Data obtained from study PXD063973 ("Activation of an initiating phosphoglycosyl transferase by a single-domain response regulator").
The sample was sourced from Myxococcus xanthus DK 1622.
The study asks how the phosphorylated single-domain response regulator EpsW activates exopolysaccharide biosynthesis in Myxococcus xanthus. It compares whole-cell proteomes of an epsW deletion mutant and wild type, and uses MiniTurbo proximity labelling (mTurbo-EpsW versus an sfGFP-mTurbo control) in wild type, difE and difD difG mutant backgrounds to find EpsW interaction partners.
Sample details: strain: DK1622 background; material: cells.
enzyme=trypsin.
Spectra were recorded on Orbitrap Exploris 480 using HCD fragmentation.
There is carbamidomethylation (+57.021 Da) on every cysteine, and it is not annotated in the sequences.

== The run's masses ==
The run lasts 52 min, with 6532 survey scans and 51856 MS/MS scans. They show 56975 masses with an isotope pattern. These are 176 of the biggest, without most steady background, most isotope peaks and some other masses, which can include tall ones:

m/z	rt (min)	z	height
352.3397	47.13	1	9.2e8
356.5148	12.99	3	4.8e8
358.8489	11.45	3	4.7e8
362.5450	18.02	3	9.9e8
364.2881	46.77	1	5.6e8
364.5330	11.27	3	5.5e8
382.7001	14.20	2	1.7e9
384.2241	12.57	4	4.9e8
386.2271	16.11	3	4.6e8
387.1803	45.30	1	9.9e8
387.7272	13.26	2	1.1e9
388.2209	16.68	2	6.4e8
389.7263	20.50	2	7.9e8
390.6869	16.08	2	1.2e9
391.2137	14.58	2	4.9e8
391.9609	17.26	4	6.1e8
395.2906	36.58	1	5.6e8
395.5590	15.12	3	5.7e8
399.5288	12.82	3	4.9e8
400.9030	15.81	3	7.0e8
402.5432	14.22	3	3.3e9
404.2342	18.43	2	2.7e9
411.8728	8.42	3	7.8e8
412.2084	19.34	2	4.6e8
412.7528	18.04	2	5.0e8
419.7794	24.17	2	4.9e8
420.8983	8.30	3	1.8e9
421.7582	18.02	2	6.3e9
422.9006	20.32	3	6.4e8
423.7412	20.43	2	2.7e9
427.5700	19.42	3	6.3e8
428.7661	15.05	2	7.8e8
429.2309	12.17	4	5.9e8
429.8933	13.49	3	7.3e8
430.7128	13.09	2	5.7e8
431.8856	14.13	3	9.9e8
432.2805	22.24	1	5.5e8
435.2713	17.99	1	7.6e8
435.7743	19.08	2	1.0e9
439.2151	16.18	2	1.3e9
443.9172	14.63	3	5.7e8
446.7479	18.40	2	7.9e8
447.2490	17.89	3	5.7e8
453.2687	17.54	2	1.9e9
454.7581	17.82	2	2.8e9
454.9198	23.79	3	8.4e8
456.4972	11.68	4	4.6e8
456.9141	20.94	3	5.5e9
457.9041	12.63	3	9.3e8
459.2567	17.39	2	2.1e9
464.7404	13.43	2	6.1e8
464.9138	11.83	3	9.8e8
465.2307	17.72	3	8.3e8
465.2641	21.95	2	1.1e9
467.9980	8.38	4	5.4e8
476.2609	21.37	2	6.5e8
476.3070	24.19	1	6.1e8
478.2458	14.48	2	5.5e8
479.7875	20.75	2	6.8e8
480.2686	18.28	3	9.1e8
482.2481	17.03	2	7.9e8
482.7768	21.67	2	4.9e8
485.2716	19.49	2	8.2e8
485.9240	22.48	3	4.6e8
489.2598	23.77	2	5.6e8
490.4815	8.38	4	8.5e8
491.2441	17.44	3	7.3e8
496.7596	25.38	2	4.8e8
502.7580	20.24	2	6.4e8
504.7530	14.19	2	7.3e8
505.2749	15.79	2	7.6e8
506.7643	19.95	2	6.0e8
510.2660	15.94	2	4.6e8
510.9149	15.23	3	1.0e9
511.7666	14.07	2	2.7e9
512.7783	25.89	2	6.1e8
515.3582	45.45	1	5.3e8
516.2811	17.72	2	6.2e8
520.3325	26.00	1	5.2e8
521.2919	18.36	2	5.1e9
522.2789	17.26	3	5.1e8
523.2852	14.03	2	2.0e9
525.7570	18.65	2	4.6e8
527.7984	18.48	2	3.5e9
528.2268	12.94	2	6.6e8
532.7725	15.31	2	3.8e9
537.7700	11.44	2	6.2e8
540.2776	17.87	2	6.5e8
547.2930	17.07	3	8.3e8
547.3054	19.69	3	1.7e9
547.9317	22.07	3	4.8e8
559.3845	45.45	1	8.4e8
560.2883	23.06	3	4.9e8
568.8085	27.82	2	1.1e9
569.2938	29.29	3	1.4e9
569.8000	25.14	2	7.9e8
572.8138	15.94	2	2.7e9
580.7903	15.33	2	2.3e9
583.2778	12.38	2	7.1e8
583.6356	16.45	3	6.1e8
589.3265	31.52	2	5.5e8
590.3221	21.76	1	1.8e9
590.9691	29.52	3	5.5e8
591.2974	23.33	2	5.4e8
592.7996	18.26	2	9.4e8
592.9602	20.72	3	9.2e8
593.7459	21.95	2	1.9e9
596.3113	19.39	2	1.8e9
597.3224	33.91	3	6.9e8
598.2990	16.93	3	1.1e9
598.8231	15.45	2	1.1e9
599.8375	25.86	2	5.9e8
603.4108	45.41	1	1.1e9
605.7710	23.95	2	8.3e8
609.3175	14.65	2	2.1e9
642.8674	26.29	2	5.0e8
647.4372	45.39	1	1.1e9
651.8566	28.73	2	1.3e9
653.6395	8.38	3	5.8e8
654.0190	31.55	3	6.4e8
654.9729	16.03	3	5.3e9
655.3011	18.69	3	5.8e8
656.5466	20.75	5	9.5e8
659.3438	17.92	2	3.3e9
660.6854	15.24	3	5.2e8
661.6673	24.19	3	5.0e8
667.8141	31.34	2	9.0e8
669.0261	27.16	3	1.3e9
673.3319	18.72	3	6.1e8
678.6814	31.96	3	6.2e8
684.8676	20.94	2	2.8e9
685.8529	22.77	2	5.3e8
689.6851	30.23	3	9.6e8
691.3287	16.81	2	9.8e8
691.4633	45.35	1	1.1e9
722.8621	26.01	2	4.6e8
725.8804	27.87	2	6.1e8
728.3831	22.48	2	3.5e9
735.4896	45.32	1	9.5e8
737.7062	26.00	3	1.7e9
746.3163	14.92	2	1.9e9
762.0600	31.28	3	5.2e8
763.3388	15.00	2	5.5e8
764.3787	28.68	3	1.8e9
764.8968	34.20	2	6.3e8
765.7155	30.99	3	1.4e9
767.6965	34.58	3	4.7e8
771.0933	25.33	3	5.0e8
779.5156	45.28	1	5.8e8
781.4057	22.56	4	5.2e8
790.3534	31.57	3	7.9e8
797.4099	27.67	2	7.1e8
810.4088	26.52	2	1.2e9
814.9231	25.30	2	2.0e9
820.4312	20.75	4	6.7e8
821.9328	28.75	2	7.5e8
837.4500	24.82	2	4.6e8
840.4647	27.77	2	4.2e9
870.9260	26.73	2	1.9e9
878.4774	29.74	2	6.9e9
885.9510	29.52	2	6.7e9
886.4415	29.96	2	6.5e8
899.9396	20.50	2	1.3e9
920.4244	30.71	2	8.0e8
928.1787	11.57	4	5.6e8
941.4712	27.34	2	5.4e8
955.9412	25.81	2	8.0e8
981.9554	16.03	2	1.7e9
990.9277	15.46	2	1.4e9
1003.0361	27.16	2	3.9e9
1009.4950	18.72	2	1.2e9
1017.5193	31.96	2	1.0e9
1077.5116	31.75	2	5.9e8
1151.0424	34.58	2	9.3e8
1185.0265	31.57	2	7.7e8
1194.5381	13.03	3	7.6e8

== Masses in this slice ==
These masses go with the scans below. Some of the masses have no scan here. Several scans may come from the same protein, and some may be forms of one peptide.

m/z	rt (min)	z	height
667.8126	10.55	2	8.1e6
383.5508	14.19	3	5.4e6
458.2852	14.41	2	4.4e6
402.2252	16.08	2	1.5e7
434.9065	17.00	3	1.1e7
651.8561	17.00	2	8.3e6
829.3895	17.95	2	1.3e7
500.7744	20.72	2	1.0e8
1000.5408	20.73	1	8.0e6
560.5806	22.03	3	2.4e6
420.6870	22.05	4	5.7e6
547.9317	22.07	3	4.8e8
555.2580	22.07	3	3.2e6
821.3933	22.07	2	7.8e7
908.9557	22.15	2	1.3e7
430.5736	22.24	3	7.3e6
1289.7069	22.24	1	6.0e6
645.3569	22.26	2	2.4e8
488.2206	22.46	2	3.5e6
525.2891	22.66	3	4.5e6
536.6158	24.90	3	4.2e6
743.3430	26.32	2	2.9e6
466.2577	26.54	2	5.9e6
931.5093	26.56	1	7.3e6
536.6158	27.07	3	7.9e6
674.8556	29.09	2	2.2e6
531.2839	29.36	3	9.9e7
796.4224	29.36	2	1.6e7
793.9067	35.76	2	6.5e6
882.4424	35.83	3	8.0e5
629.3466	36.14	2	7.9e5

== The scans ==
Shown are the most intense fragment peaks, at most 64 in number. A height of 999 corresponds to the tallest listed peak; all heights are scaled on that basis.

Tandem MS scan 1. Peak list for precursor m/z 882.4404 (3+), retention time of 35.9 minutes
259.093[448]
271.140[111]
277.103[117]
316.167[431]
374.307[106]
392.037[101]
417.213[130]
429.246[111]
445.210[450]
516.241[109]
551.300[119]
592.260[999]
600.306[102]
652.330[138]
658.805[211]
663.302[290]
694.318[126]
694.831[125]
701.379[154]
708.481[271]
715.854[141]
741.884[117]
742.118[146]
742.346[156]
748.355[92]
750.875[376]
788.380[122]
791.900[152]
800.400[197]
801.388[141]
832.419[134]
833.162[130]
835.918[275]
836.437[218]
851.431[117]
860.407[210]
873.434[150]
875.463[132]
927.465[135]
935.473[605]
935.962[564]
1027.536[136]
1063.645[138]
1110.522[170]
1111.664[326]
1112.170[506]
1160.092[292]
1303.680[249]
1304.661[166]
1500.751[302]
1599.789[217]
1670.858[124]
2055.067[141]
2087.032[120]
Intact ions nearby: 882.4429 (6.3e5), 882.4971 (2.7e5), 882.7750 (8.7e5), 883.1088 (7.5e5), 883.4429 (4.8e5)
Possible identities:
* ATNSELSEARQELAVAQAIAPFAEE (prob. 0.90)
Annotation:
| m/z | ion |
|---|---|
| 259.09 | y2-H2O |
| 271.14 | int AQA |
| 277.10 | y2 |
| 316.17 | int APF |
| 445.21 | int PFAE |
| 592.26 | y5 |
| 658.81 | b12^2 |
| 663.30 | y6 |
| 742.35 | b14-NH3^2 |
| 750.88 | b14^2 |
| 791.90 | b15-NH3^2 |
| 800.40 | b15^2 |
| 835.92 | b16^2 |
| 935.47 | b18^2 |
| 1027.54 | b20^2 |
| 1500.75 | b14 |
| 1599.79 | b15 |
| 1670.86 | b16 |

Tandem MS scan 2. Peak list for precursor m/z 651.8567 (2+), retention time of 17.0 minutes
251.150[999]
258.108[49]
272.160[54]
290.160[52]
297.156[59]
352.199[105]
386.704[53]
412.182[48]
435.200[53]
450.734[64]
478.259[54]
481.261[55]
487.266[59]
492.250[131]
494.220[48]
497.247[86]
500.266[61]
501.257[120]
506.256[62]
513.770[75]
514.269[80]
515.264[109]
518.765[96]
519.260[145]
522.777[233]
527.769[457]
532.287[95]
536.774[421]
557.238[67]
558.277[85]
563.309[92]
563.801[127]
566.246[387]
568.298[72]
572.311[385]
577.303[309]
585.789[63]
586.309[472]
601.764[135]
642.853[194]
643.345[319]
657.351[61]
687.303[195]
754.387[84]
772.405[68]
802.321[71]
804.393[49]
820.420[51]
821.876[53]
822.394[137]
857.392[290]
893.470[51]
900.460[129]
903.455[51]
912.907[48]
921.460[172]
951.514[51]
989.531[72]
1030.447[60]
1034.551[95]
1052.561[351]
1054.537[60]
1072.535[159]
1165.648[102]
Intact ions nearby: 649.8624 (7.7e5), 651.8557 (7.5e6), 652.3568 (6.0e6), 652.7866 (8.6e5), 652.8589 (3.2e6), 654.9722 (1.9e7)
Possible identities:
* HLTYKEQTAVL (prob. 0.99)
Annotation:
| m/z | ion |
|---|---|
| 251.15 | b2 |
| 258.11 | int EQ |
| 272.16 | int TAV |
| 352.20 | b3 |
| 386.70 | b6^2 |
| 450.73 | b7^2 |
| 487.27 | a4 |
| 492.25 | b8-H2O^2 |
| 497.25 | b4-H2O |
| 501.26 | b8^2 |
| 515.26 | b4 |
| 527.77 | b9-H2O^2 |
| 536.77 | b9^2 |
| 577.30 | b10-H2O^2 |
| 586.31 | b10^2 |
| 642.85 | p-H2O^2 |
| 754.39 | b6-H2O |
| 772.41 | b6 |
| 900.46 | b7 |
| 951.51 | y8 |
| 1034.55 | y9-H2O |
| 1052.56 | y9 |
| 1054.54 | b9-H2O |
| 1072.54 | b9 |
| 1165.65 | y10 |

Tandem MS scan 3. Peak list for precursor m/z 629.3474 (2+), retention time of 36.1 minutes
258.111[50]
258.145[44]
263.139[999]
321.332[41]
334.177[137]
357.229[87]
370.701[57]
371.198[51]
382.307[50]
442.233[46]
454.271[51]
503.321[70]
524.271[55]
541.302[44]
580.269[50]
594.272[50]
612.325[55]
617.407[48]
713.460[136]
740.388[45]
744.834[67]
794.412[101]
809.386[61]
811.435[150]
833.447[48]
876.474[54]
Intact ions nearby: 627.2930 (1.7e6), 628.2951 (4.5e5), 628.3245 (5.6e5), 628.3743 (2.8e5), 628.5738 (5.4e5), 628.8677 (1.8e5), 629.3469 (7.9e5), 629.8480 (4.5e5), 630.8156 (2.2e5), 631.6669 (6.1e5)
Possible identities:
* QELAVAQAIAPF (prob. 0.99)
Annotation:
| m/z | ion |
|---|---|
| 258.11 | b2 |
| 263.14 | y2 |
| 334.18 | y3 |
| 371.20 | b3 |
| 442.23 | b4 |
| 524.27 | b5-NH3 |
| 541.30 | b5 |
| 612.33 | b6 |
| 740.39 | b7 |
| 794.41 | b8-NH3 |
| 811.44 | b8 |

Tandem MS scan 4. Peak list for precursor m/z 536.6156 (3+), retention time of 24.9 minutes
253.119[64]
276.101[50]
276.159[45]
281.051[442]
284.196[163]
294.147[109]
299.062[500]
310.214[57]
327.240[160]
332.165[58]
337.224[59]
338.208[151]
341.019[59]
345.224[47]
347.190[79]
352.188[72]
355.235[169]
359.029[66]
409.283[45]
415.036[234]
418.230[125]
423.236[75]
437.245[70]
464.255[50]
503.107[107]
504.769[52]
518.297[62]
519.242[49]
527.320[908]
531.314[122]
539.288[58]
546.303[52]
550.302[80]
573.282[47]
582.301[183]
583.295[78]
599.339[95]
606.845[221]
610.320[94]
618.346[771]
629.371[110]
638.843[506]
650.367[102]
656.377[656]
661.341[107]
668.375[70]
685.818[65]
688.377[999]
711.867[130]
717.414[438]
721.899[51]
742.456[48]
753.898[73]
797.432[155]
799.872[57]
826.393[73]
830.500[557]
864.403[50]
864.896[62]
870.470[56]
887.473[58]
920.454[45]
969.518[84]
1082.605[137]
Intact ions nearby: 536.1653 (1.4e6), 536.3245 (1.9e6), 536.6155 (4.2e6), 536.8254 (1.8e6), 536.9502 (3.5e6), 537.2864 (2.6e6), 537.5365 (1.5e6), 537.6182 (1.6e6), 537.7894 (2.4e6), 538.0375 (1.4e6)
Possible identities:
* TMVISRPDLMGLM[Oxidation]K (prob. 0.85)
* something else (prob. 0.15)
Annotation:
| m/z | ion |
|---|---|
| 294.15 | y2 |
| 332.17 | b3 |
| 464.26 | y4 |
| 550.30 | y10-CH4SO^2 |
| 582.30 | y10^2 |
| 606.85 | y11-CH4SO^2 |
| 638.84 | y11^2 |
| 688.38 | b6 |
| 721.90 | y13-CH4SO^2 |
| 753.90 | y13^2 |
| 920.45 | y8 |
Another precursor seems to contribute: QLLVSLAAEK [z=2] - y2 276.16, b3 355.24, y4 418.23, y5 531.31, y6 618.35, y7 717.41, y8 830.50

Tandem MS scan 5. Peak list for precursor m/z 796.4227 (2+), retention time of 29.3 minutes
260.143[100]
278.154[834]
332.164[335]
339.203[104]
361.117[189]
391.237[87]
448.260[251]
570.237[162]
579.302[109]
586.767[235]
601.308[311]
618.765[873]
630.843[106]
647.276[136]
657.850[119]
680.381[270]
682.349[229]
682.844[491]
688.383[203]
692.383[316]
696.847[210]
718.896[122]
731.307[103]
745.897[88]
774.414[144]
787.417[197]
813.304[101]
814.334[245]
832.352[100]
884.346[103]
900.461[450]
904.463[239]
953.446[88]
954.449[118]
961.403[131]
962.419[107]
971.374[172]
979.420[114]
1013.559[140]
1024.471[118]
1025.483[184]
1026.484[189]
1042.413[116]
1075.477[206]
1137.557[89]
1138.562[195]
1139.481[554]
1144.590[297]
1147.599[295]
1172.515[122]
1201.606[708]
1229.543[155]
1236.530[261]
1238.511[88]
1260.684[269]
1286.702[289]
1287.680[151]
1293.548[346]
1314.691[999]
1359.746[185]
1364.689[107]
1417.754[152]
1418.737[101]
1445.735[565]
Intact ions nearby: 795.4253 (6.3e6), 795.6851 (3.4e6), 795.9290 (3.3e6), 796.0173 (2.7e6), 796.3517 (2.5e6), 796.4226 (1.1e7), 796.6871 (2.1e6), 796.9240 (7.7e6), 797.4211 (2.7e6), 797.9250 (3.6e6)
Against scan 4, the neutral mass is about 15.99 Da lighter. The peaks in common include that scan's b3 and b6. Shifted by that mass, divided by the ion's charge: that scan's y2 to 278.15, y4 to 448.26, y8 to 904.46, y11^2 to 630.84, y13^2 to 745.90.
Possible identities:
* TMVISRPDLMGLMK (prob. 0.99)
Annotation:
| m/z | ion |
|---|---|
| 260.14 | y2-H2O |
| 278.15 | y2 |
| 332.16 | b3 |
| 391.24 | y3 |
| 448.26 | y4 |
| 579.30 | y5 |
| 601.31 | b11^2 |
| 630.84 | y11^2 |
| 657.85 | b12^2 |
| 680.38 | y12^2 |
| 688.38 | b6 |
| 692.38 | y6 |
| 745.90 | y13^2 |
| 787.42 | p-H2O^2 |
| 900.46 | b8 |
| 904.46 | y8 |
| 1144.59 | b10 |
| 1147.60 | y10 |
| 1201.61 | b11 |
| 1260.68 | y11 |
| 1286.70 | a12 |
| 1314.69 | b12 |
| 1359.75 | y12 |
| 1445.74 | b13 |
Another precursor seems to contribute: ACEAEGLTFIGPPASAMDSM[Oxidation]GEK [z=3] - b3 361.12, b7 731.31, b8 832.35, y8 884.35, b9 979.42, y10 1042.41, y12 1236.53, y13 1293.55

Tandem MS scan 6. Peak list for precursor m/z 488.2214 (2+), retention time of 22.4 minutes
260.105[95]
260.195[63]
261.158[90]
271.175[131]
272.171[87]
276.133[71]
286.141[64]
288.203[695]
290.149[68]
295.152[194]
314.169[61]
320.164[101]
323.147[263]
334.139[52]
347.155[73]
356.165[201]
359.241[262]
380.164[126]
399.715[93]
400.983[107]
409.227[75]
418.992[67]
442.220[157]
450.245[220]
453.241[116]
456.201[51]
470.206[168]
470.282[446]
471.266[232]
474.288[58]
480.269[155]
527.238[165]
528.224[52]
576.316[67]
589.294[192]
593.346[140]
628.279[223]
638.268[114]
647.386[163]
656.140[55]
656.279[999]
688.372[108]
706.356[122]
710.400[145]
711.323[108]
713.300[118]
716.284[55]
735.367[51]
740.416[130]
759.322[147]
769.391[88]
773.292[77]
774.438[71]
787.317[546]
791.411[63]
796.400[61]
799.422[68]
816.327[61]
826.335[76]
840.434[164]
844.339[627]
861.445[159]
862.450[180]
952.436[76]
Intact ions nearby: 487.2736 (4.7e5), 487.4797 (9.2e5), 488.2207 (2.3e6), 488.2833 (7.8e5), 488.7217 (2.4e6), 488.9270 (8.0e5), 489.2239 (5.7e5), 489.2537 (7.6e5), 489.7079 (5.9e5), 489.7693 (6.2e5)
Possible identities:
* AGGHFGEMGL (prob. 0.99)
Annotation:
| m/z | ion |
|---|---|
| 295.15 | a4 |
| 320.16 | y3 |
| 323.15 | b4 |
| 334.14 | int FGE |
| 527.24 | b6 |
| 638.27 | b7-H2O |
| 656.28 | b7 |
| 759.32 | a8 |
| 787.32 | b8 |
| 826.34 | b9-H2O |
| 844.34 | b9 |

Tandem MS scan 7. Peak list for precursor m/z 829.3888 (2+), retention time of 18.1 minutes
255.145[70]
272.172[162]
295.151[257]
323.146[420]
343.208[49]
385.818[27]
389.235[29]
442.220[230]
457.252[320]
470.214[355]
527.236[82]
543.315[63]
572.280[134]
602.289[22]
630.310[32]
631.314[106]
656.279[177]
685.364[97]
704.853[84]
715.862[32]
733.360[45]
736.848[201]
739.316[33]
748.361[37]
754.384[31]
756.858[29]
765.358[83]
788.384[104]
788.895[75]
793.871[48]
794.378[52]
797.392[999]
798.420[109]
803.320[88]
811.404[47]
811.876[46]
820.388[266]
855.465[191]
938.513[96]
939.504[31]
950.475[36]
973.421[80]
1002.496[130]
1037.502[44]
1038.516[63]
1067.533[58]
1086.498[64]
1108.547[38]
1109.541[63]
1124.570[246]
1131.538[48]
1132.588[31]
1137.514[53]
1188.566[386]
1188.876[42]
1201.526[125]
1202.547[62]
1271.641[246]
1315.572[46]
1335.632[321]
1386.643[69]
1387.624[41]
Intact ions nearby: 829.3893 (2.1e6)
Relative to scan 6, this peptide measures about 682.33 Da heavier. Recurring here: scan 6's b4, b6 and b7. Shifted by that mass: that scan's y3 to 1002.50 (y9 here).
Possible identities:
* AGGHFGEM[Oxidation]GLIDNAPR (prob. 0.99)
Annotation:
| m/z | ion |
|---|---|
| 255.15 | y2-NH3 |
| 272.17 | y2 |
| 295.15 | a4 |
| 323.15 | b4 |
| 343.21 | y3 |
| 442.22 | a5 |
| 457.25 | y4 |
| 470.21 | b5 |
| 527.24 | b6 |
| 572.28 | y5 |
| 656.28 | b7 |
| 685.36 | y6 |
| 704.85 | y13-CH4SO^2 |
| 733.36 | y14-CH4SO^2 |
| 736.85 | y13^2 |
| 739.32 | b8-CH4SO |
| 756.86 | y14-NH3^2 |
| 765.36 | y14^2 |
| 793.87 | y15^2 |
| 794.38 | y15^2 M+1 |
| 797.39 | p-CH4SO^2 |
| 803.32 | b8 |
| 820.39 | p-H2O^2 |
| 855.47 | y8 |
| 973.42 | b10 |
| 1002.50 | y9 |
| 1086.50 | b11 |
| 1124.57 | y11-CH4SO |
| 1131.54 | y10 |
| 1188.57 | y11 |
| 1201.53 | b12 |
| 1271.64 | y12-CH4SO |
| 1315.57 | b13 |
| 1335.63 | y12 |

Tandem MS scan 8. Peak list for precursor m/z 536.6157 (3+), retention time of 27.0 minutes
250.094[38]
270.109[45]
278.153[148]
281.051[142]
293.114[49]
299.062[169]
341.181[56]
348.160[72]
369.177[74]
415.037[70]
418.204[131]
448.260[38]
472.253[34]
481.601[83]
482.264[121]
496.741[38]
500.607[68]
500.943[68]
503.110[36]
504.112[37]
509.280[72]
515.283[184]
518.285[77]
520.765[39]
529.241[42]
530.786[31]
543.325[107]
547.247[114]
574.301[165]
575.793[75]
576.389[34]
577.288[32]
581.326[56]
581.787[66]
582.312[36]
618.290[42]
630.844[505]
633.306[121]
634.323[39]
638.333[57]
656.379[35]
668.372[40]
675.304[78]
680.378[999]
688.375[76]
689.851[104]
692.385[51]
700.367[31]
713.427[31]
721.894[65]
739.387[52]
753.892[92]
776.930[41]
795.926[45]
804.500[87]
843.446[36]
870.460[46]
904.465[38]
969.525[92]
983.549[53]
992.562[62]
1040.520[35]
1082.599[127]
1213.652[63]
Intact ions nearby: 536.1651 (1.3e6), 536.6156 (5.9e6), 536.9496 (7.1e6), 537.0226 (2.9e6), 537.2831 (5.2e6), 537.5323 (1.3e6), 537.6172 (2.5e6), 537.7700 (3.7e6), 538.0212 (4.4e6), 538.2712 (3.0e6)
Relative to scan 5, this peptide measures about 15.99 Da heavier. Recurring here: that scan's y2, y4, y6, y8, y11^2 and y12^2. Shifted by that mass, divided by the ion's charge: scan 5's b3 to 348.16, y13^2 to 753.89.
Possible identities:
* TM[Oxidation]VISRPDLMGLMK (prob. 0.99)
Annotation:
| m/z | ion |
|---|---|
| 278.15 | y2 |
| 348.16 | b3 |
| 448.26 | y4 |
| 515.28 | p-CH4SO^3 |
| 530.79 | y9^2 |
| 574.30 | y10^2 |
| 630.84 | y11^2 |
| 680.38 | y12^2 |
| 692.39 | y6 |
| 721.89 | y13-CH4SO^2 |
| 753.89 | y13^2 |
| 904.47 | y8 |

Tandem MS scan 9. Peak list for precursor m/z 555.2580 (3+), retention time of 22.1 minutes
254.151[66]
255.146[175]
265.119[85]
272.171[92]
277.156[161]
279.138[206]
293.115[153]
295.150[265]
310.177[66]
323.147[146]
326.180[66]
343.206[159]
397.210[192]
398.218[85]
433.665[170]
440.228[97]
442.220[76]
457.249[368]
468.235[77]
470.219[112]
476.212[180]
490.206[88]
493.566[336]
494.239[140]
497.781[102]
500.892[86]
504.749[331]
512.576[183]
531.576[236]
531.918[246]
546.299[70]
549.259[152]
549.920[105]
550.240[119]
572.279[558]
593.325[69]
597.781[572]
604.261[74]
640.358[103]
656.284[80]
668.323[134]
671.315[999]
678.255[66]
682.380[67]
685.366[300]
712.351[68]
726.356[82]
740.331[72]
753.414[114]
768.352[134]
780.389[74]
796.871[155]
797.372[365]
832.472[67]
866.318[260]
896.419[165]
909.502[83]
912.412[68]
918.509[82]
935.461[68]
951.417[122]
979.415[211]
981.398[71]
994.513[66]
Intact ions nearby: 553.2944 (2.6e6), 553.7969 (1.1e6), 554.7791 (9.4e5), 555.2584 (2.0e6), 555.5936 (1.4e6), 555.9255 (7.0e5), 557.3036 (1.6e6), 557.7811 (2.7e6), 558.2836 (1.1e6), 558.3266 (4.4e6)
Compared with scan 7, this peptide measures about 5.99 Da heavier. The peaks in common include that scan's b4, b5, y2, y3, y4, y5 and y6. Shifted by that mass, divided by the ion's charge: that scan's b10 to 979.42, y14^2 to 768.35, y15^2 to 796.87.
Possible identities:
* AGGHFGEMGLIDNAPR + a sodium ion in place of a proton (+21.982 Da) (site open) (prob. 0.90)
Annotation:
| m/z | ion |
|---|---|
| 255.15 | y2-NH3 |
| 272.17 | y2 |
| 295.15 | a4 |
| 323.15 | b4 |
| 326.18 | y3-NH3 |
| 343.21 | y3 |
| 433.67 | b9^2 |
| 440.23 | y4-NH3 |
| 442.22 | a5 |
| 457.25 | y4 |
| 470.22 | b5 |
| 490.21 | b10^2 |
| 493.57 | y13^3 |
| 512.58 | y14^3 |
| 531.58 | y15^3 |
| 549.26 | p-H2O^3 |
| 572.28 | y5 |
| 597.78 | y11^2 |
| 604.26 | b12^2 |
| 671.32 | y12^2 |
| 678.26 | b7 |
| 685.37 | y6 |
| 768.35 | y14^2 |
| 796.87 | y15^2 |
| 866.32 | b9 |
| 951.42 | a10 |
| 979.42 | b10 |

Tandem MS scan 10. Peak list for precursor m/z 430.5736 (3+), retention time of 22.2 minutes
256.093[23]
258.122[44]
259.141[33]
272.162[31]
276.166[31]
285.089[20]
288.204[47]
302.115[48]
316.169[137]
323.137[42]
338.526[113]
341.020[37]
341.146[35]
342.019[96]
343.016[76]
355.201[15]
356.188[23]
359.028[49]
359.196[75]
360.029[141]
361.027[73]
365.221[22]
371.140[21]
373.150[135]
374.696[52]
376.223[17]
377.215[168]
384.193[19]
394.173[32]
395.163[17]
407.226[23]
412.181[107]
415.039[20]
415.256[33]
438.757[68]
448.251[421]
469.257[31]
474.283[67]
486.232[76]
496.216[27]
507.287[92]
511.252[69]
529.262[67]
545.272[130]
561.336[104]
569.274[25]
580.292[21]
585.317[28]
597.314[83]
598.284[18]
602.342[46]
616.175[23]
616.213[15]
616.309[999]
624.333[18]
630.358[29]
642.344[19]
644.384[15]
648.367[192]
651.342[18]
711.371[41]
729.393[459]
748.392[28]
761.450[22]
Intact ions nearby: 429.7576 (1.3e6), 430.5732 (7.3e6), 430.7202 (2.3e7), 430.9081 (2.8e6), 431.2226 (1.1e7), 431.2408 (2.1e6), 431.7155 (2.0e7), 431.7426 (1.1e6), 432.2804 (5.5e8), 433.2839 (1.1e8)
Possible identities:
* EQTAVLSIATTR (prob. 0.99)
Annotation:
| m/z | ion |
|---|---|
| 259.14 | y2-NH3 |
| 272.16 | int TAV |
| 276.17 | y2 |
| 341.15 | b3-H2O |
| 377.22 | y3 |
| 412.18 | b4-H2O |
| 448.25 | y4 |
| 511.25 | b5-H2O |
| 529.26 | b5 |
| 561.34 | y5 |
| 624.33 | b6-H2O |
| 630.36 | y6-H2O |
| 642.34 | b6 |
| 648.37 | y6 |
| 711.37 | b7-H2O |
| 761.45 | y7 |
Another precursor seems to contribute: MLAWDPK [z=2] - b3 316.17, y4 545.27, y5 616.31, y6 729.39

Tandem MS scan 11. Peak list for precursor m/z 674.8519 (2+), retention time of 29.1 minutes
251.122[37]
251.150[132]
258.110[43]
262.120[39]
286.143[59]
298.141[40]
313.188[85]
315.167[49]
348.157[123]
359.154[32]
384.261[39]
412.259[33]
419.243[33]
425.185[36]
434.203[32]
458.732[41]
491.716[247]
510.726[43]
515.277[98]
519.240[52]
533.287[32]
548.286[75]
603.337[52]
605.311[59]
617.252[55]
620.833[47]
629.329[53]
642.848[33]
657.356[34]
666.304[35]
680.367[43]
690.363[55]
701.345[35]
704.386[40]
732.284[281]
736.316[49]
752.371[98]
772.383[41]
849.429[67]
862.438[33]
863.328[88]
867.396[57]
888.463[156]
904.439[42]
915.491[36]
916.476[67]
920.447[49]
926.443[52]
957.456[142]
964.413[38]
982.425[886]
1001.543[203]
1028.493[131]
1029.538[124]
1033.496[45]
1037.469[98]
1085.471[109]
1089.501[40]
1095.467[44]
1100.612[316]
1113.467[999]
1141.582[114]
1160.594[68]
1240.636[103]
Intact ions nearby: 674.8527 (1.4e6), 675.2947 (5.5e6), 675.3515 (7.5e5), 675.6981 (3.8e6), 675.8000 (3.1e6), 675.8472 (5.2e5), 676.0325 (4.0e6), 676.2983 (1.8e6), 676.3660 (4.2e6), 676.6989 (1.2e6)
Possible identities:
* TM[Oxidation]VISRPDLMGL (prob. 0.99)
Annotation:
| m/z | ion |
|---|---|
| 348.16 | b3 |
| 458.73 | b8^2 |
| 515.28 | b9^2 |
| 704.39 | b6 |
| 888.46 | y8 |
| 1001.54 | y9 |
| 1029.54 | b9 |
| 1100.61 | y10 |
| 1160.59 | b10 |

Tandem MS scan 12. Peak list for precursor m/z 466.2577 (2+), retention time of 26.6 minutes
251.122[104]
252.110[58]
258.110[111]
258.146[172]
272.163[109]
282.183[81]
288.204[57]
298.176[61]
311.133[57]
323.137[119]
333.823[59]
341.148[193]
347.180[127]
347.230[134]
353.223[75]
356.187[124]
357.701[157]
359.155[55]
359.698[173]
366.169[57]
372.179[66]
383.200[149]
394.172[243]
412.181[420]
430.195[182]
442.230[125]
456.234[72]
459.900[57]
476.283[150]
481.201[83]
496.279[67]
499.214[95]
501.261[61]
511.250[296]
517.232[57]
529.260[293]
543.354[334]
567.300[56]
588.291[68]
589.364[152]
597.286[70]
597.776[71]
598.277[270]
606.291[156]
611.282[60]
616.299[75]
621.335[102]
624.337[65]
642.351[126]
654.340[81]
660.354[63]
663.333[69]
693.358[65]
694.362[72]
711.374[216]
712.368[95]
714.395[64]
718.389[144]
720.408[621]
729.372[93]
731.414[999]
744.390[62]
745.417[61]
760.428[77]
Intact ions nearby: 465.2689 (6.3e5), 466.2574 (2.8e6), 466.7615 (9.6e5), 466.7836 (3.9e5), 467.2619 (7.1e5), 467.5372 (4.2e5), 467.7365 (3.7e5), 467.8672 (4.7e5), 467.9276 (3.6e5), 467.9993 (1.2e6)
Possible identities:
* EQTAVLSIA (prob. 0.98)
Annotation:
| m/z | ion |
|---|---|
| 258.11 | b2 |
| 272.16 | y3-H2O |
| 341.15 | b3-H2O |
| 359.16 | b3 |
| 412.18 | b4-H2O |
| 430.20 | b4 |
| 511.25 | b5-H2O |
| 529.26 | b5 |
| 624.34 | b6-H2O |
| 642.35 | b6 |
| 711.37 | b7-H2O |
| 729.37 | b7 |

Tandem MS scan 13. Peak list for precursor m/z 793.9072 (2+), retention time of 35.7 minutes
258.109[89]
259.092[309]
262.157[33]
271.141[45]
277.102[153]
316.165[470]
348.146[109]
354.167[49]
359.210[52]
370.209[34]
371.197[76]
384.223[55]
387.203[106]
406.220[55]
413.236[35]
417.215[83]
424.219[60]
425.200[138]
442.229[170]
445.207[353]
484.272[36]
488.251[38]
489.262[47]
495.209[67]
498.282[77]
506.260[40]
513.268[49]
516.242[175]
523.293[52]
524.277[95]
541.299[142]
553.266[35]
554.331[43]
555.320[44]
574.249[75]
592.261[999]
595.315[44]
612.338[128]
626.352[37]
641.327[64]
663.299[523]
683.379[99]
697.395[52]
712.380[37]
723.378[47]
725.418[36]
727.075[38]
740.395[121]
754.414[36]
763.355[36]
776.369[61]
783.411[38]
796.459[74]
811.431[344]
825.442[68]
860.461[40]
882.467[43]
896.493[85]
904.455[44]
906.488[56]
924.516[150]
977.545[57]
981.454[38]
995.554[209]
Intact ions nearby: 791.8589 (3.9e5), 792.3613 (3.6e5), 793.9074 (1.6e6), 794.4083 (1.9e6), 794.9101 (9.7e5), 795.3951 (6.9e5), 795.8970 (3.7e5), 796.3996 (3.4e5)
Compared with scan 3, this peptide measures about 329.12 Da heavier. The peaks in common include scan 3's b2, b3, b4, b5, b6, b7 and b8. Moved by the same mass: that scan's y2 to 592.26 (y5 here), y3 to 663.30 (y6 here).
Possible identities:
* QELAVAQAIAPFAEE (prob. 0.99)
Annotation:
| m/z | ion |
|---|---|
| 258.11 | b2 |
| 259.09 | y2-H2O |
| 271.14 | int AQA |
| 277.10 | y2 |
| 316.17 | int APF |
| 354.17 | b3-NH3 |
| 370.21 | int AVAQ |
| 371.20 | b3 |
| 384.22 | int AQAI |
| 387.20 | int APFA |
| 424.22 | b4-H2O |
| 425.20 | b4-NH3 |
| 442.23 | b4 |
| 445.21 | int PFAE |
| 495.21 | y4 |
| 523.29 | b5-H2O |
| 524.28 | b5-NH3 |
| 541.30 | b5 |
| 574.25 | y5-H2O |
| 592.26 | y5 |
| 595.32 | b6-NH3 |
| 612.34 | b6 |
| 663.30 | y6 |
| 740.40 | b7 |
| 811.43 | b8 |
| 924.52 | b9 |
| 977.55 | b10-H2O |
| 995.55 | b10 |

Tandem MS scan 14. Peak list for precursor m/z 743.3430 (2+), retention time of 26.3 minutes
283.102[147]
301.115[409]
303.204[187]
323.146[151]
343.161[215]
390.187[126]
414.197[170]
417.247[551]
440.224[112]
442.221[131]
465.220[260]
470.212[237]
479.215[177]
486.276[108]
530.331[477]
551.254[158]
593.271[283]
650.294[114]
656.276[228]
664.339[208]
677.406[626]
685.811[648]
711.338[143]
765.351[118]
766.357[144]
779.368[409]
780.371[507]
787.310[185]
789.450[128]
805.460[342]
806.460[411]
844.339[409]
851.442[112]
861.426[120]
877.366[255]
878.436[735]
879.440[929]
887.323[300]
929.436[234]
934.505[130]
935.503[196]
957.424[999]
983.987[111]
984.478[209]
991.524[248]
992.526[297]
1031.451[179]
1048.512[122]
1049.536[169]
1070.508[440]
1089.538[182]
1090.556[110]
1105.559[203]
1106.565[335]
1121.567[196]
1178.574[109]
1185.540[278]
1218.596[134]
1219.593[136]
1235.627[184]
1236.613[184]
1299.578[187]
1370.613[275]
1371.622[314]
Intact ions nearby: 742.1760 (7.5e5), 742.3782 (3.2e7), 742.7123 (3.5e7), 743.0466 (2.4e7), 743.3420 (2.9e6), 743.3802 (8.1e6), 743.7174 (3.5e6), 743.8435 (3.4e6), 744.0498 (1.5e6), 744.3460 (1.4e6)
Compared with scan 6, the neutral mass is about 510.24 Da heavier. Shared peaks include scan 6's b4, b7 and b9.
Possible identities:
* AGGHFGEMGLIDNAP (prob. 0.99)
Annotation:
| m/z | ion |
|---|---|
| 301.12 | int DNA |
| 323.15 | b4 |
| 343.16 | int IDN |
| 414.20 | int IDNA |
| 442.22 | a5 |
| 470.21 | b5 |
| 479.22 | b10^2 |
| 593.27 | b12^2 |
| 650.29 | b13^2 |
| 656.28 | b7 |
| 685.81 | b14^2 |
| 844.34 | b9 |
| 957.42 | b10 |
| 1070.51 | b11 |
| 1185.54 | b12 |
| 1299.58 | b13 |
| 1370.61 | b14 |
| 1371.62 | b14 M+1 |

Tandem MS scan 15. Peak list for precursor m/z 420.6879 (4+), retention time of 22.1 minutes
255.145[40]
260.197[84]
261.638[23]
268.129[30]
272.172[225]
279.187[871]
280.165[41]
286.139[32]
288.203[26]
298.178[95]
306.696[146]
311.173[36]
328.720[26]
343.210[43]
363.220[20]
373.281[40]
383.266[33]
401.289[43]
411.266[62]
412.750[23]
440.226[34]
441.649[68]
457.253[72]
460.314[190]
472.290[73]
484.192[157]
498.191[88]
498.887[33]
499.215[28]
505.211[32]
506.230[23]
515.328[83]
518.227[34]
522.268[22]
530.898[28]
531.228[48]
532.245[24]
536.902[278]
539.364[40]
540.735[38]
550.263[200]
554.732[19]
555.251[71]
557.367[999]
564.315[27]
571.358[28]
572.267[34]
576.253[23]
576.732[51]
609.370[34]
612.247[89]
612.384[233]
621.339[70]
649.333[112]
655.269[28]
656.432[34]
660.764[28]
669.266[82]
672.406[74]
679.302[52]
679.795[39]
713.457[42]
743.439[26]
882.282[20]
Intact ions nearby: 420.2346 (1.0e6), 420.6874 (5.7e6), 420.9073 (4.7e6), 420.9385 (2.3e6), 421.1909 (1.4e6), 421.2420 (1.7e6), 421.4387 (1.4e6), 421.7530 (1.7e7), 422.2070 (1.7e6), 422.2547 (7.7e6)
Against scan 9, the neutral mass is about 15.97 Da heavier. The peaks in common include scan 9's y2, y3 and y4. Shifted by that mass, divided by the ion's charge: scan 9's b9 to 882.28, b9^2 to 441.65, b10^2 to 498.19, b12^2 to 612.25, y12^2 to 679.30.
Possible identities:
* AGGHFGEMGLIDNAPR, carrying a calcium ion in place of two protons (+37.947 Da) at an undetermined site (prob. 0.90)
Annotation:
| m/z | ion |
|---|---|
| 255.15 | y2-NH3 |
| 272.17 | y2 |
| 343.21 | y3 |
| 440.23 | y4-NH3 |
| 441.65 | b9^2 |
| 457.25 | y4 |
| 498.19 | b10^2 |
| 498.89 | y13^3 |
| 536.90 | y15^3 |
| 554.73 | b11^2 |
| 555.25 | y5-NH3 |
| 612.25 | b12^2 |
| 669.27 | b13^2 |
| 679.30 | y12^2 |
| 882.28 | b9 |

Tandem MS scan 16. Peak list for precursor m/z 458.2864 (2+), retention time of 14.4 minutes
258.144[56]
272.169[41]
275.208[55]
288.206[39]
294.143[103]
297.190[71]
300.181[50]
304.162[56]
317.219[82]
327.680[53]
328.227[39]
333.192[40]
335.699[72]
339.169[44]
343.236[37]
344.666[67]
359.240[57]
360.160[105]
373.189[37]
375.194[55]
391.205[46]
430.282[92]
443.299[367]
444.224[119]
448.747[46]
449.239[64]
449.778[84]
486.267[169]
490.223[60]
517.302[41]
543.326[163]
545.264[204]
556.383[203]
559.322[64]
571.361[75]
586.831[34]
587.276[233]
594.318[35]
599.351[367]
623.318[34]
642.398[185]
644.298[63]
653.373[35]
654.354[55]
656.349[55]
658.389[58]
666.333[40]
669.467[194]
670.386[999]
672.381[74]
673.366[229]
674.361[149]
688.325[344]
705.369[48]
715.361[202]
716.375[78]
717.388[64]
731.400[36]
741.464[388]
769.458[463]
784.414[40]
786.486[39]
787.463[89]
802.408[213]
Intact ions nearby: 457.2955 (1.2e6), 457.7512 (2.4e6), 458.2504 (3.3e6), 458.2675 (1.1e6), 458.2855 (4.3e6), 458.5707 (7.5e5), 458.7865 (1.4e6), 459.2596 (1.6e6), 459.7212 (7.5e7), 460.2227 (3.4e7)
Possible identities:
* RESILAVK (prob. 0.35)
* something else (prob. 0.65)
Annotation:
| m/z | ion |
|---|---|
| 300.18 | b5^2 |
| 317.22 | y3 |
| 335.70 | b6^2 |
| 373.19 | b3 |
| 449.78 | p-NH3^2 |
| 486.27 | b4 |
| 571.36 | a5 |
| 599.35 | b5 |
| 642.40 | a6 |
| 653.37 | b6-NH3 |
| 670.39 | b6 |
| 741.46 | y7-H2O |
| 769.46 | b7 |

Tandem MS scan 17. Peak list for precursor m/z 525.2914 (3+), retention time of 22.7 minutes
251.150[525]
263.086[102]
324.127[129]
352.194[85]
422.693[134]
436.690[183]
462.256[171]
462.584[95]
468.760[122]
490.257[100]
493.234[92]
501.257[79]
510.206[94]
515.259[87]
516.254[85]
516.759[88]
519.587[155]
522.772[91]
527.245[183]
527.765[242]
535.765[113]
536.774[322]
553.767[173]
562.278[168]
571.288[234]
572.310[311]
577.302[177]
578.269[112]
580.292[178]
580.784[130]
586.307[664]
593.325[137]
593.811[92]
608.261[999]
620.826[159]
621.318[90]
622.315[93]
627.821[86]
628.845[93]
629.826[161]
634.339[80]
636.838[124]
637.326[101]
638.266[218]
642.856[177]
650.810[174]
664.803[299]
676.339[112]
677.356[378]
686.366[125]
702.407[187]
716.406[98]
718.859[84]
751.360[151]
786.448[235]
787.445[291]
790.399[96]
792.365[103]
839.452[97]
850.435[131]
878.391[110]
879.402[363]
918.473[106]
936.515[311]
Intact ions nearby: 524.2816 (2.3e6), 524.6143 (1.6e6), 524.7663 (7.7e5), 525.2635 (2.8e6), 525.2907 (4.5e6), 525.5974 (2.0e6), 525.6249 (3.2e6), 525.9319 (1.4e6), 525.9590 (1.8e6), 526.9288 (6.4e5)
Relative to scan 2, this peptide measures about 271.15 Da heavier. Shared peaks include that scan's b2, b3, b4, b8^2, b9^2 and b10^2.
Possible identities:
* HLTYKEQTAVLSIA (prob. 0.99)
Annotation:
| m/z | ion |
|---|---|
| 251.15 | b2 |
| 352.19 | b3 |
| 501.26 | b8^2 |
| 515.26 | b4 |
| 527.77 | b9-H2O^2 |
| 536.77 | b9^2 |
| 577.30 | b10-H2O^2 |
| 586.31 | b10^2 |
| 634.34 | b11-NH3^2 |
| 642.86 | b11^2 |
| 677.36 | b12-H2O^2 |
| 686.37 | b12^2 |

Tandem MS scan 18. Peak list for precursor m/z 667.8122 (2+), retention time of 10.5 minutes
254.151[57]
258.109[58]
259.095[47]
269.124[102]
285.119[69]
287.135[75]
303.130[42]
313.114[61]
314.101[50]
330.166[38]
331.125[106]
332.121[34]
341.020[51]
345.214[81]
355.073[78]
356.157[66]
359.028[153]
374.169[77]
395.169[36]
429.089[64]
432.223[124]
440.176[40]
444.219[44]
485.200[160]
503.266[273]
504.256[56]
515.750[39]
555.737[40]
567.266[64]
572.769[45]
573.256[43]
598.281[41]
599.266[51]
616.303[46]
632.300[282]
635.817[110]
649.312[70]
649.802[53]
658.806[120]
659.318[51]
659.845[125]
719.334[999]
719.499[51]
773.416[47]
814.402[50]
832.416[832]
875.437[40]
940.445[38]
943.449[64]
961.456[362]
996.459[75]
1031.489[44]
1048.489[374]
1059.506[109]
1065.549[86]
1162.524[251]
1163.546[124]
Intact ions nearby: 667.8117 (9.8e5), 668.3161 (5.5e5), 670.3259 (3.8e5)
Possible identities:
* ATNSELSEARQE (prob. 0.99)
Annotation:
| m/z | ion |
|---|---|
| 258.11 | y2-H2O |
| 259.10 | y2-NH3 |
| 269.12 | b3-H2O |
| 285.12 | int TNS-H2O |
| 287.14 | b3 |
| 303.13 | int TNS |
| 313.11 | int NSE-H2O |
| 330.17 | int SEL |
| 331.13 | int NSE |
| 356.16 | b4-H2O |
| 374.17 | b4 |
| 432.22 | y3 |
| 444.22 | int SEAR |
| 485.20 | b5-H2O |
| 503.27 | y4 |
| 515.75 | y9-H2O^2 |
| 572.77 | y10-H2O^2 |
| 573.26 | y10-NH3^2 |
| 598.28 | b6-H2O |
| 599.27 | b6-NH3 |
| 616.30 | b6 |
| 632.30 | y5 |
| 658.81 | p-H2O^2 |
| 719.33 | y6 |
| 814.40 | y7-H2O |
| 832.42 | y7 |
| 943.45 | y8-H2O |
| 961.46 | y8 |
| 1048.49 | y9 |
| 1059.51 | b10 |
| 1162.52 | y10 |

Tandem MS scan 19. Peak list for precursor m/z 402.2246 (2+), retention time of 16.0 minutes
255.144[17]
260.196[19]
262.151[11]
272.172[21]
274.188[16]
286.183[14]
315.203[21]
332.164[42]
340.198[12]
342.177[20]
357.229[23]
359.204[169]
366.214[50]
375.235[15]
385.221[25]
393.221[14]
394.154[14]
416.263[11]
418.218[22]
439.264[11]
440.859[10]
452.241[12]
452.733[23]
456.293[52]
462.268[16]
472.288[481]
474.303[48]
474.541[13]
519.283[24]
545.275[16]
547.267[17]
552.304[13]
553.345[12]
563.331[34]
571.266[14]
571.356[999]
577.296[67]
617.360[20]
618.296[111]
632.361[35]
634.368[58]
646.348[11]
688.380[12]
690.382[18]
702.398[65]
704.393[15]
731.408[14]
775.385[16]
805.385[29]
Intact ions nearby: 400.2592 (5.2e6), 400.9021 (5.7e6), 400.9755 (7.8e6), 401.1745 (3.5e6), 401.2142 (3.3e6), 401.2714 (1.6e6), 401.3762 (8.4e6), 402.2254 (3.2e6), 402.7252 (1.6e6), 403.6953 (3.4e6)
Against scan 5, the neutral mass is about 788.40 Da lighter. Shared peaks include scan 5's b3 and b6. Shifted by that mass, divided by the ion's charge: scan 5's y10 to 359.20 (y3 here), y11 to 472.29 (y4 here), y12 to 571.36 (y5 here), y12^2 to 286.18 (y5^2 here).
Possible identities:
* TMVISRP (prob. 0.99)
Annotation:
| m/z | ion |
|---|---|
| 255.14 | y2-NH3 |
| 272.17 | y2 |
| 286.18 | y5^2 |
| 332.16 | b3 |
| 342.18 | y3-NH3 |
| 359.20 | y3 |
| 393.22 | p-H2O^2 |
| 456.29 | int VISR |
| 472.29 | y4 |
| 553.35 | y5-H2O |
| 571.36 | y5 |
| 688.38 | b6 |
| 702.40 | y6 |

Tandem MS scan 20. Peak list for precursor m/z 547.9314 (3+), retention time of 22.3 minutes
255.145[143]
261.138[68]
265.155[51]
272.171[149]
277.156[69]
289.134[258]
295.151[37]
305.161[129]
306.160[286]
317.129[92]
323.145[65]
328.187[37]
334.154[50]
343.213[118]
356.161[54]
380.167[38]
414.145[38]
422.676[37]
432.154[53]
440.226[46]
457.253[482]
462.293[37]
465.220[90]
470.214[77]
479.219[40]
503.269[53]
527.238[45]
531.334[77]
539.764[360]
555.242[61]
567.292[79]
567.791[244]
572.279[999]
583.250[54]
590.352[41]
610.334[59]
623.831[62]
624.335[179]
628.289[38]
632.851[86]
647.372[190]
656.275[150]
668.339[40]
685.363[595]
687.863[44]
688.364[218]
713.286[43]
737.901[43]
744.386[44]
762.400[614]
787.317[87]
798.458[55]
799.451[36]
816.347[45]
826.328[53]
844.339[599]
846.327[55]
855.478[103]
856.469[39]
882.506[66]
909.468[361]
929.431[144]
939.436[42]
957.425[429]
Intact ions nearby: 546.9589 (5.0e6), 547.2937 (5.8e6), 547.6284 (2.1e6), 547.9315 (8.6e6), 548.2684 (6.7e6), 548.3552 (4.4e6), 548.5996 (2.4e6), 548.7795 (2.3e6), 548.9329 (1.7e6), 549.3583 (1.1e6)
Compared with scan 7, this peptide measures about 15.99 Da lighter. Recurring here: scan 7's b6, b7, y2, y3, y4, y5, y6 and y8. Shifted by that mass: scan 7's b8 to 787.32, b10 to 957.43.
Possible identities:
* AGGHFGEMGLIDNAPR (prob. 0.99)
Annotation:
| m/z | ion |
|---|---|
| 255.15 | y2-NH3 |
| 272.17 | y2 |
| 295.15 | a4 |
| 323.15 | b4 |
| 343.21 | y3 |
| 422.68 | b9^2 |
| 440.23 | y4-NH3 |
| 457.25 | y4 |
| 470.21 | b5 |
| 479.22 | b10^2 |
| 527.24 | b6 |
| 555.24 | y5-NH3 |
| 572.28 | y5 |
| 628.29 | a7 |
| 656.28 | b7 |
| 668.34 | y6-NH3 |
| 685.36 | y6 |
| 787.32 | b8 |
| 798.46 | y7 |
| 816.35 | a9 |
| 826.33 | b9-H2O |
| 844.34 | b9 |
| 855.48 | y8 |
| 929.43 | a10 |
| 957.43 | b10 |

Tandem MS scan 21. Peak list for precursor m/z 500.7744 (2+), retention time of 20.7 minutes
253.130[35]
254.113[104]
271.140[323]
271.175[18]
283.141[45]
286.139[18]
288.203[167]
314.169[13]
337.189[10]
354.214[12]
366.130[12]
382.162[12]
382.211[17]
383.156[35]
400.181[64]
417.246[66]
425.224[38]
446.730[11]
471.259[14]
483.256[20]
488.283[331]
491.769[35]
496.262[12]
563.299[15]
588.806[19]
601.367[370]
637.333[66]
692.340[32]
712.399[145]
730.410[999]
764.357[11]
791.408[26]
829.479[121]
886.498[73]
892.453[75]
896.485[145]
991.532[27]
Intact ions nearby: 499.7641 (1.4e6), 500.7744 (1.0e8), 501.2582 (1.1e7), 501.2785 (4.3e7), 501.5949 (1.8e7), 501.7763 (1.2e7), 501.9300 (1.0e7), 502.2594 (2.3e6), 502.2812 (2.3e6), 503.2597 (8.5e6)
Possible identities:
* NGVEIAELR (prob. 0.99)
Annotation:
| m/z | ion |
|---|---|
| 253.13 | b3-H2O |
| 254.11 | b3-NH3 |
| 271.14 | b3 |
| 271.18 | y2-NH3 |
| 286.14 | int GVE |
| 288.20 | y2 |
| 314.17 | int EIA |
| 383.16 | b4-NH3 |
| 400.18 | b4 |
| 417.25 | y3 |
| 471.26 | y4-NH3 |
| 488.28 | y4 |
| 491.77 | p-H2O^2 |
| 601.37 | y5 |
| 712.40 | y6-H2O |
| 730.41 | y6 |
| 829.48 | y7 |
| 886.50 | y8 |
Another precursor seems to contribute: DLPNAVTVEEMRK [z=3] - y4 563.30, y5 692.34, y6 791.41, y7 892.45

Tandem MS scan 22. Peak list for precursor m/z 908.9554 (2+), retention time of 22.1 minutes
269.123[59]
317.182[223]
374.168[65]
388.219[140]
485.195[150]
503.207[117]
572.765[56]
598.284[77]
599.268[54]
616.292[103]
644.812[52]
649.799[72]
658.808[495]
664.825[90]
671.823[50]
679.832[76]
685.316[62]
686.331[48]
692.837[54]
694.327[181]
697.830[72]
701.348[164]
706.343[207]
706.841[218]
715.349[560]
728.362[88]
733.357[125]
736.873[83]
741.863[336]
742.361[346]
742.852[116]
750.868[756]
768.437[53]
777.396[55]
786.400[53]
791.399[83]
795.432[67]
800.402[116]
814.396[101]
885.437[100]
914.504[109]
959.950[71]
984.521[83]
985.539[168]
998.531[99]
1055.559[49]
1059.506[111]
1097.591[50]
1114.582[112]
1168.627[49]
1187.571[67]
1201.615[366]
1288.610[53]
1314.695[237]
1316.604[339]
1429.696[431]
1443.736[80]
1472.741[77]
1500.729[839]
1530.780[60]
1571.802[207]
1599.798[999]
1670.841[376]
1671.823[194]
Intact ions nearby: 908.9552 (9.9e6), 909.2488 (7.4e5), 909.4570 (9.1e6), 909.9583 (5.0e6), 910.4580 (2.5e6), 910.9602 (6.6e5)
Compared with scan 18, the neutral mass is about 482.29 Da heavier. The peaks in common include scan 18's b4, b6 and b10. Moved by the same mass: scan 18's y3 to 914.50 (y8 here), y4 to 985.54 (y9 here), y5 to 1114.58 (y10 here), y6 to 1201.62 (y11 here), y7 to 1314.70 (y12 here).
Possible identities:
* ATNSELSEARQELAVAQ (prob. 0.99)
Annotation:
| m/z | ion |
|---|---|
| 269.12 | b3-H2O |
| 317.18 | y3 |
| 374.17 | b4 |
| 388.22 | y4 |
| 485.20 | b5-H2O |
| 503.21 | b5 |
| 598.28 | b6-H2O |
| 599.27 | b6-NH3 |
| 616.29 | b6 |
| 649.80 | b12-H2O^2 |
| 658.81 | b12^2 |
| 685.32 | b7-H2O |
| 706.34 | b13-H2O^2 |
| 706.84 | b13-NH3^2 |
| 715.35 | b13^2 |
| 741.86 | b14-H2O^2 |
| 742.36 | b14-NH3^2 |
| 750.87 | b14^2 |
| 791.40 | b15-H2O^2 |
| 800.40 | b15^2 |
| 814.40 | y15-NH3^2 |
| 914.50 | y8 |
| 985.54 | y9 |
| 1059.51 | b10 |
| 1114.58 | y10 |
| 1187.57 | b11 |
| 1201.62 | y11 |
| 1288.61 | a12 |
| 1314.70 | y12 |
| 1316.60 | b12 |
| 1429.70 | b13 |
| 1443.74 | y13 |
| 1472.74 | a14 |
| 1500.73 | b14 |
| 1530.78 | y14 |
| 1571.80 | a15 |
| 1599.80 | b15 |
| 1670.84 | b16 |

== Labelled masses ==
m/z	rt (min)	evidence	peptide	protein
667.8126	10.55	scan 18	ATNSELSEARQE	Protein phosphatase/cyclic nucleotide-binding domain protein (Q1D452)
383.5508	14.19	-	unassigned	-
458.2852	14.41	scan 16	RESILAVK (only a guess)	Protein phosphatase/cyclic nucleotide-binding domain protein (Q1D452), if the peptide is right
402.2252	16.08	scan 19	TMVISRP	Protein phosphatase/cyclic nucleotide-binding domain protein (Q1D452)
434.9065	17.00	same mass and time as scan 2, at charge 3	HLTYKEQTAVL	Protein phosphatase/cyclic nucleotide-binding domain protein (Q1D452)
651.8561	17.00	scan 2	HLTYKEQTAVL	Protein phosphatase/cyclic nucleotide-binding domain protein (Q1D452)
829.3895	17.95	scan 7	AGGHFGEM[Oxidation]GLIDNAPR	Protein phosphatase/cyclic nucleotide-binding domain protein (Q1D452)
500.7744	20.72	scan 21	NGVEIAELR	Protein phosphatase/cyclic nucleotide-binding domain protein (Q1D452)
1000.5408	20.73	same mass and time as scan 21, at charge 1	NGVEIAELR	Protein phosphatase/cyclic nucleotide-binding domain protein (Q1D452)
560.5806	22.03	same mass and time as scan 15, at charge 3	AGGHFGEMGLIDNAPR + a calcium ion in place of two protons (+37.947 Da) (site open)	Protein phosphatase/cyclic nucleotide-binding domain protein (Q1D452)
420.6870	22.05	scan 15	AGGHFGEMGLIDNAPR with a calcium ion in place of two protons (+37.947 Da) (unlocalised)	Protein phosphatase/cyclic nucleotide-binding domain protein (Q1D452)
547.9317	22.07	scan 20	AGGHFGEMGLIDNAPR	Protein phosphatase/cyclic nucleotide-binding domain protein (Q1D452)
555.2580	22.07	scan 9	AGGHFGEMGLIDNAPR plus a sodium ion in place of a proton (+21.982 Da), site not determined	Protein phosphatase/cyclic nucleotide-binding domain protein (Q1D452)
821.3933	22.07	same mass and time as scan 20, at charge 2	AGGHFGEMGLIDNAPR	Protein phosphatase/cyclic nucleotide-binding domain protein (Q1D452)
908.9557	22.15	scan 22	ATNSELSEARQELAVAQ	Protein phosphatase/cyclic nucleotide-binding domain protein (Q1D452)
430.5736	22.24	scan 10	EQTAVLSIATTR	Protein phosphatase/cyclic nucleotide-binding domain protein (Q1D452)
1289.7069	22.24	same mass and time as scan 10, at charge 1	EQTAVLSIATTR	Protein phosphatase/cyclic nucleotide-binding domain protein (Q1D452)
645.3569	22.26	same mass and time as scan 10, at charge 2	EQTAVLSIATTR	Protein phosphatase/cyclic nucleotide-binding domain protein (Q1D452)
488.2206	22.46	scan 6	AGGHFGEMGL	Protein phosphatase/cyclic nucleotide-binding domain protein (Q1D452)
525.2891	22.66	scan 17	HLTYKEQTAVLSIA	Protein phosphatase/cyclic nucleotide-binding domain protein (Q1D452)
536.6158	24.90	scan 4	TMVISRPDLMGLM[Oxidation]K	Protein phosphatase/cyclic nucleotide-binding domain protein (Q1D452)
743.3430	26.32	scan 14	AGGHFGEMGLIDNAP	Protein phosphatase/cyclic nucleotide-binding domain protein (Q1D452)
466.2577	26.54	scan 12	EQTAVLSIA	Protein phosphatase/cyclic nucleotide-binding domain protein (Q1D452)
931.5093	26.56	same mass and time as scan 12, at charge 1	EQTAVLSIA	Protein phosphatase/cyclic nucleotide-binding domain protein (Q1D452)
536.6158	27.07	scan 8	TM[Oxidation]VISRPDLMGLMK	Protein phosphatase/cyclic nucleotide-binding domain protein (Q1D452)
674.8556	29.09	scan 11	TM[Oxidation]VISRPDLMGL	Protein phosphatase/cyclic nucleotide-binding domain protein (Q1D452)
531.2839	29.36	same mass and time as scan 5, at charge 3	TMVISRPDLMGLMK	Protein phosphatase/cyclic nucleotide-binding domain protein (Q1D452)
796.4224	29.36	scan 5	TMVISRPDLMGLMK	Protein phosphatase/cyclic nucleotide-binding domain protein (Q1D452)
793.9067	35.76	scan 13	QELAVAQAIAPFAEE	Protein phosphatase/cyclic nucleotide-binding domain protein (Q1D452)
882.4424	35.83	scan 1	ATNSELSEARQELAVAQAIAPFAEE	Protein phosphatase/cyclic nucleotide-binding domain protein (Q1D452)
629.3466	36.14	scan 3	QELAVAQAIAPF	Protein phosphatase/cyclic nucleotide-binding domain protein (Q1D452)

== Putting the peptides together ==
- Scans 1, 2, 3, 4, 5, 6, 7, 8, 9, 10, 11, 12, 13, 14, 15, 17, 18, 19, 20, 21 and 22: 16 peptides of Protein phosphatase/cyclic nucleotide-binding domain protein (MXAN_4398, Q1D452). These scans cover residues 281-297, 328-352, 364-377 and 400-424 of its 424 residues. Scan 16 may belong here too.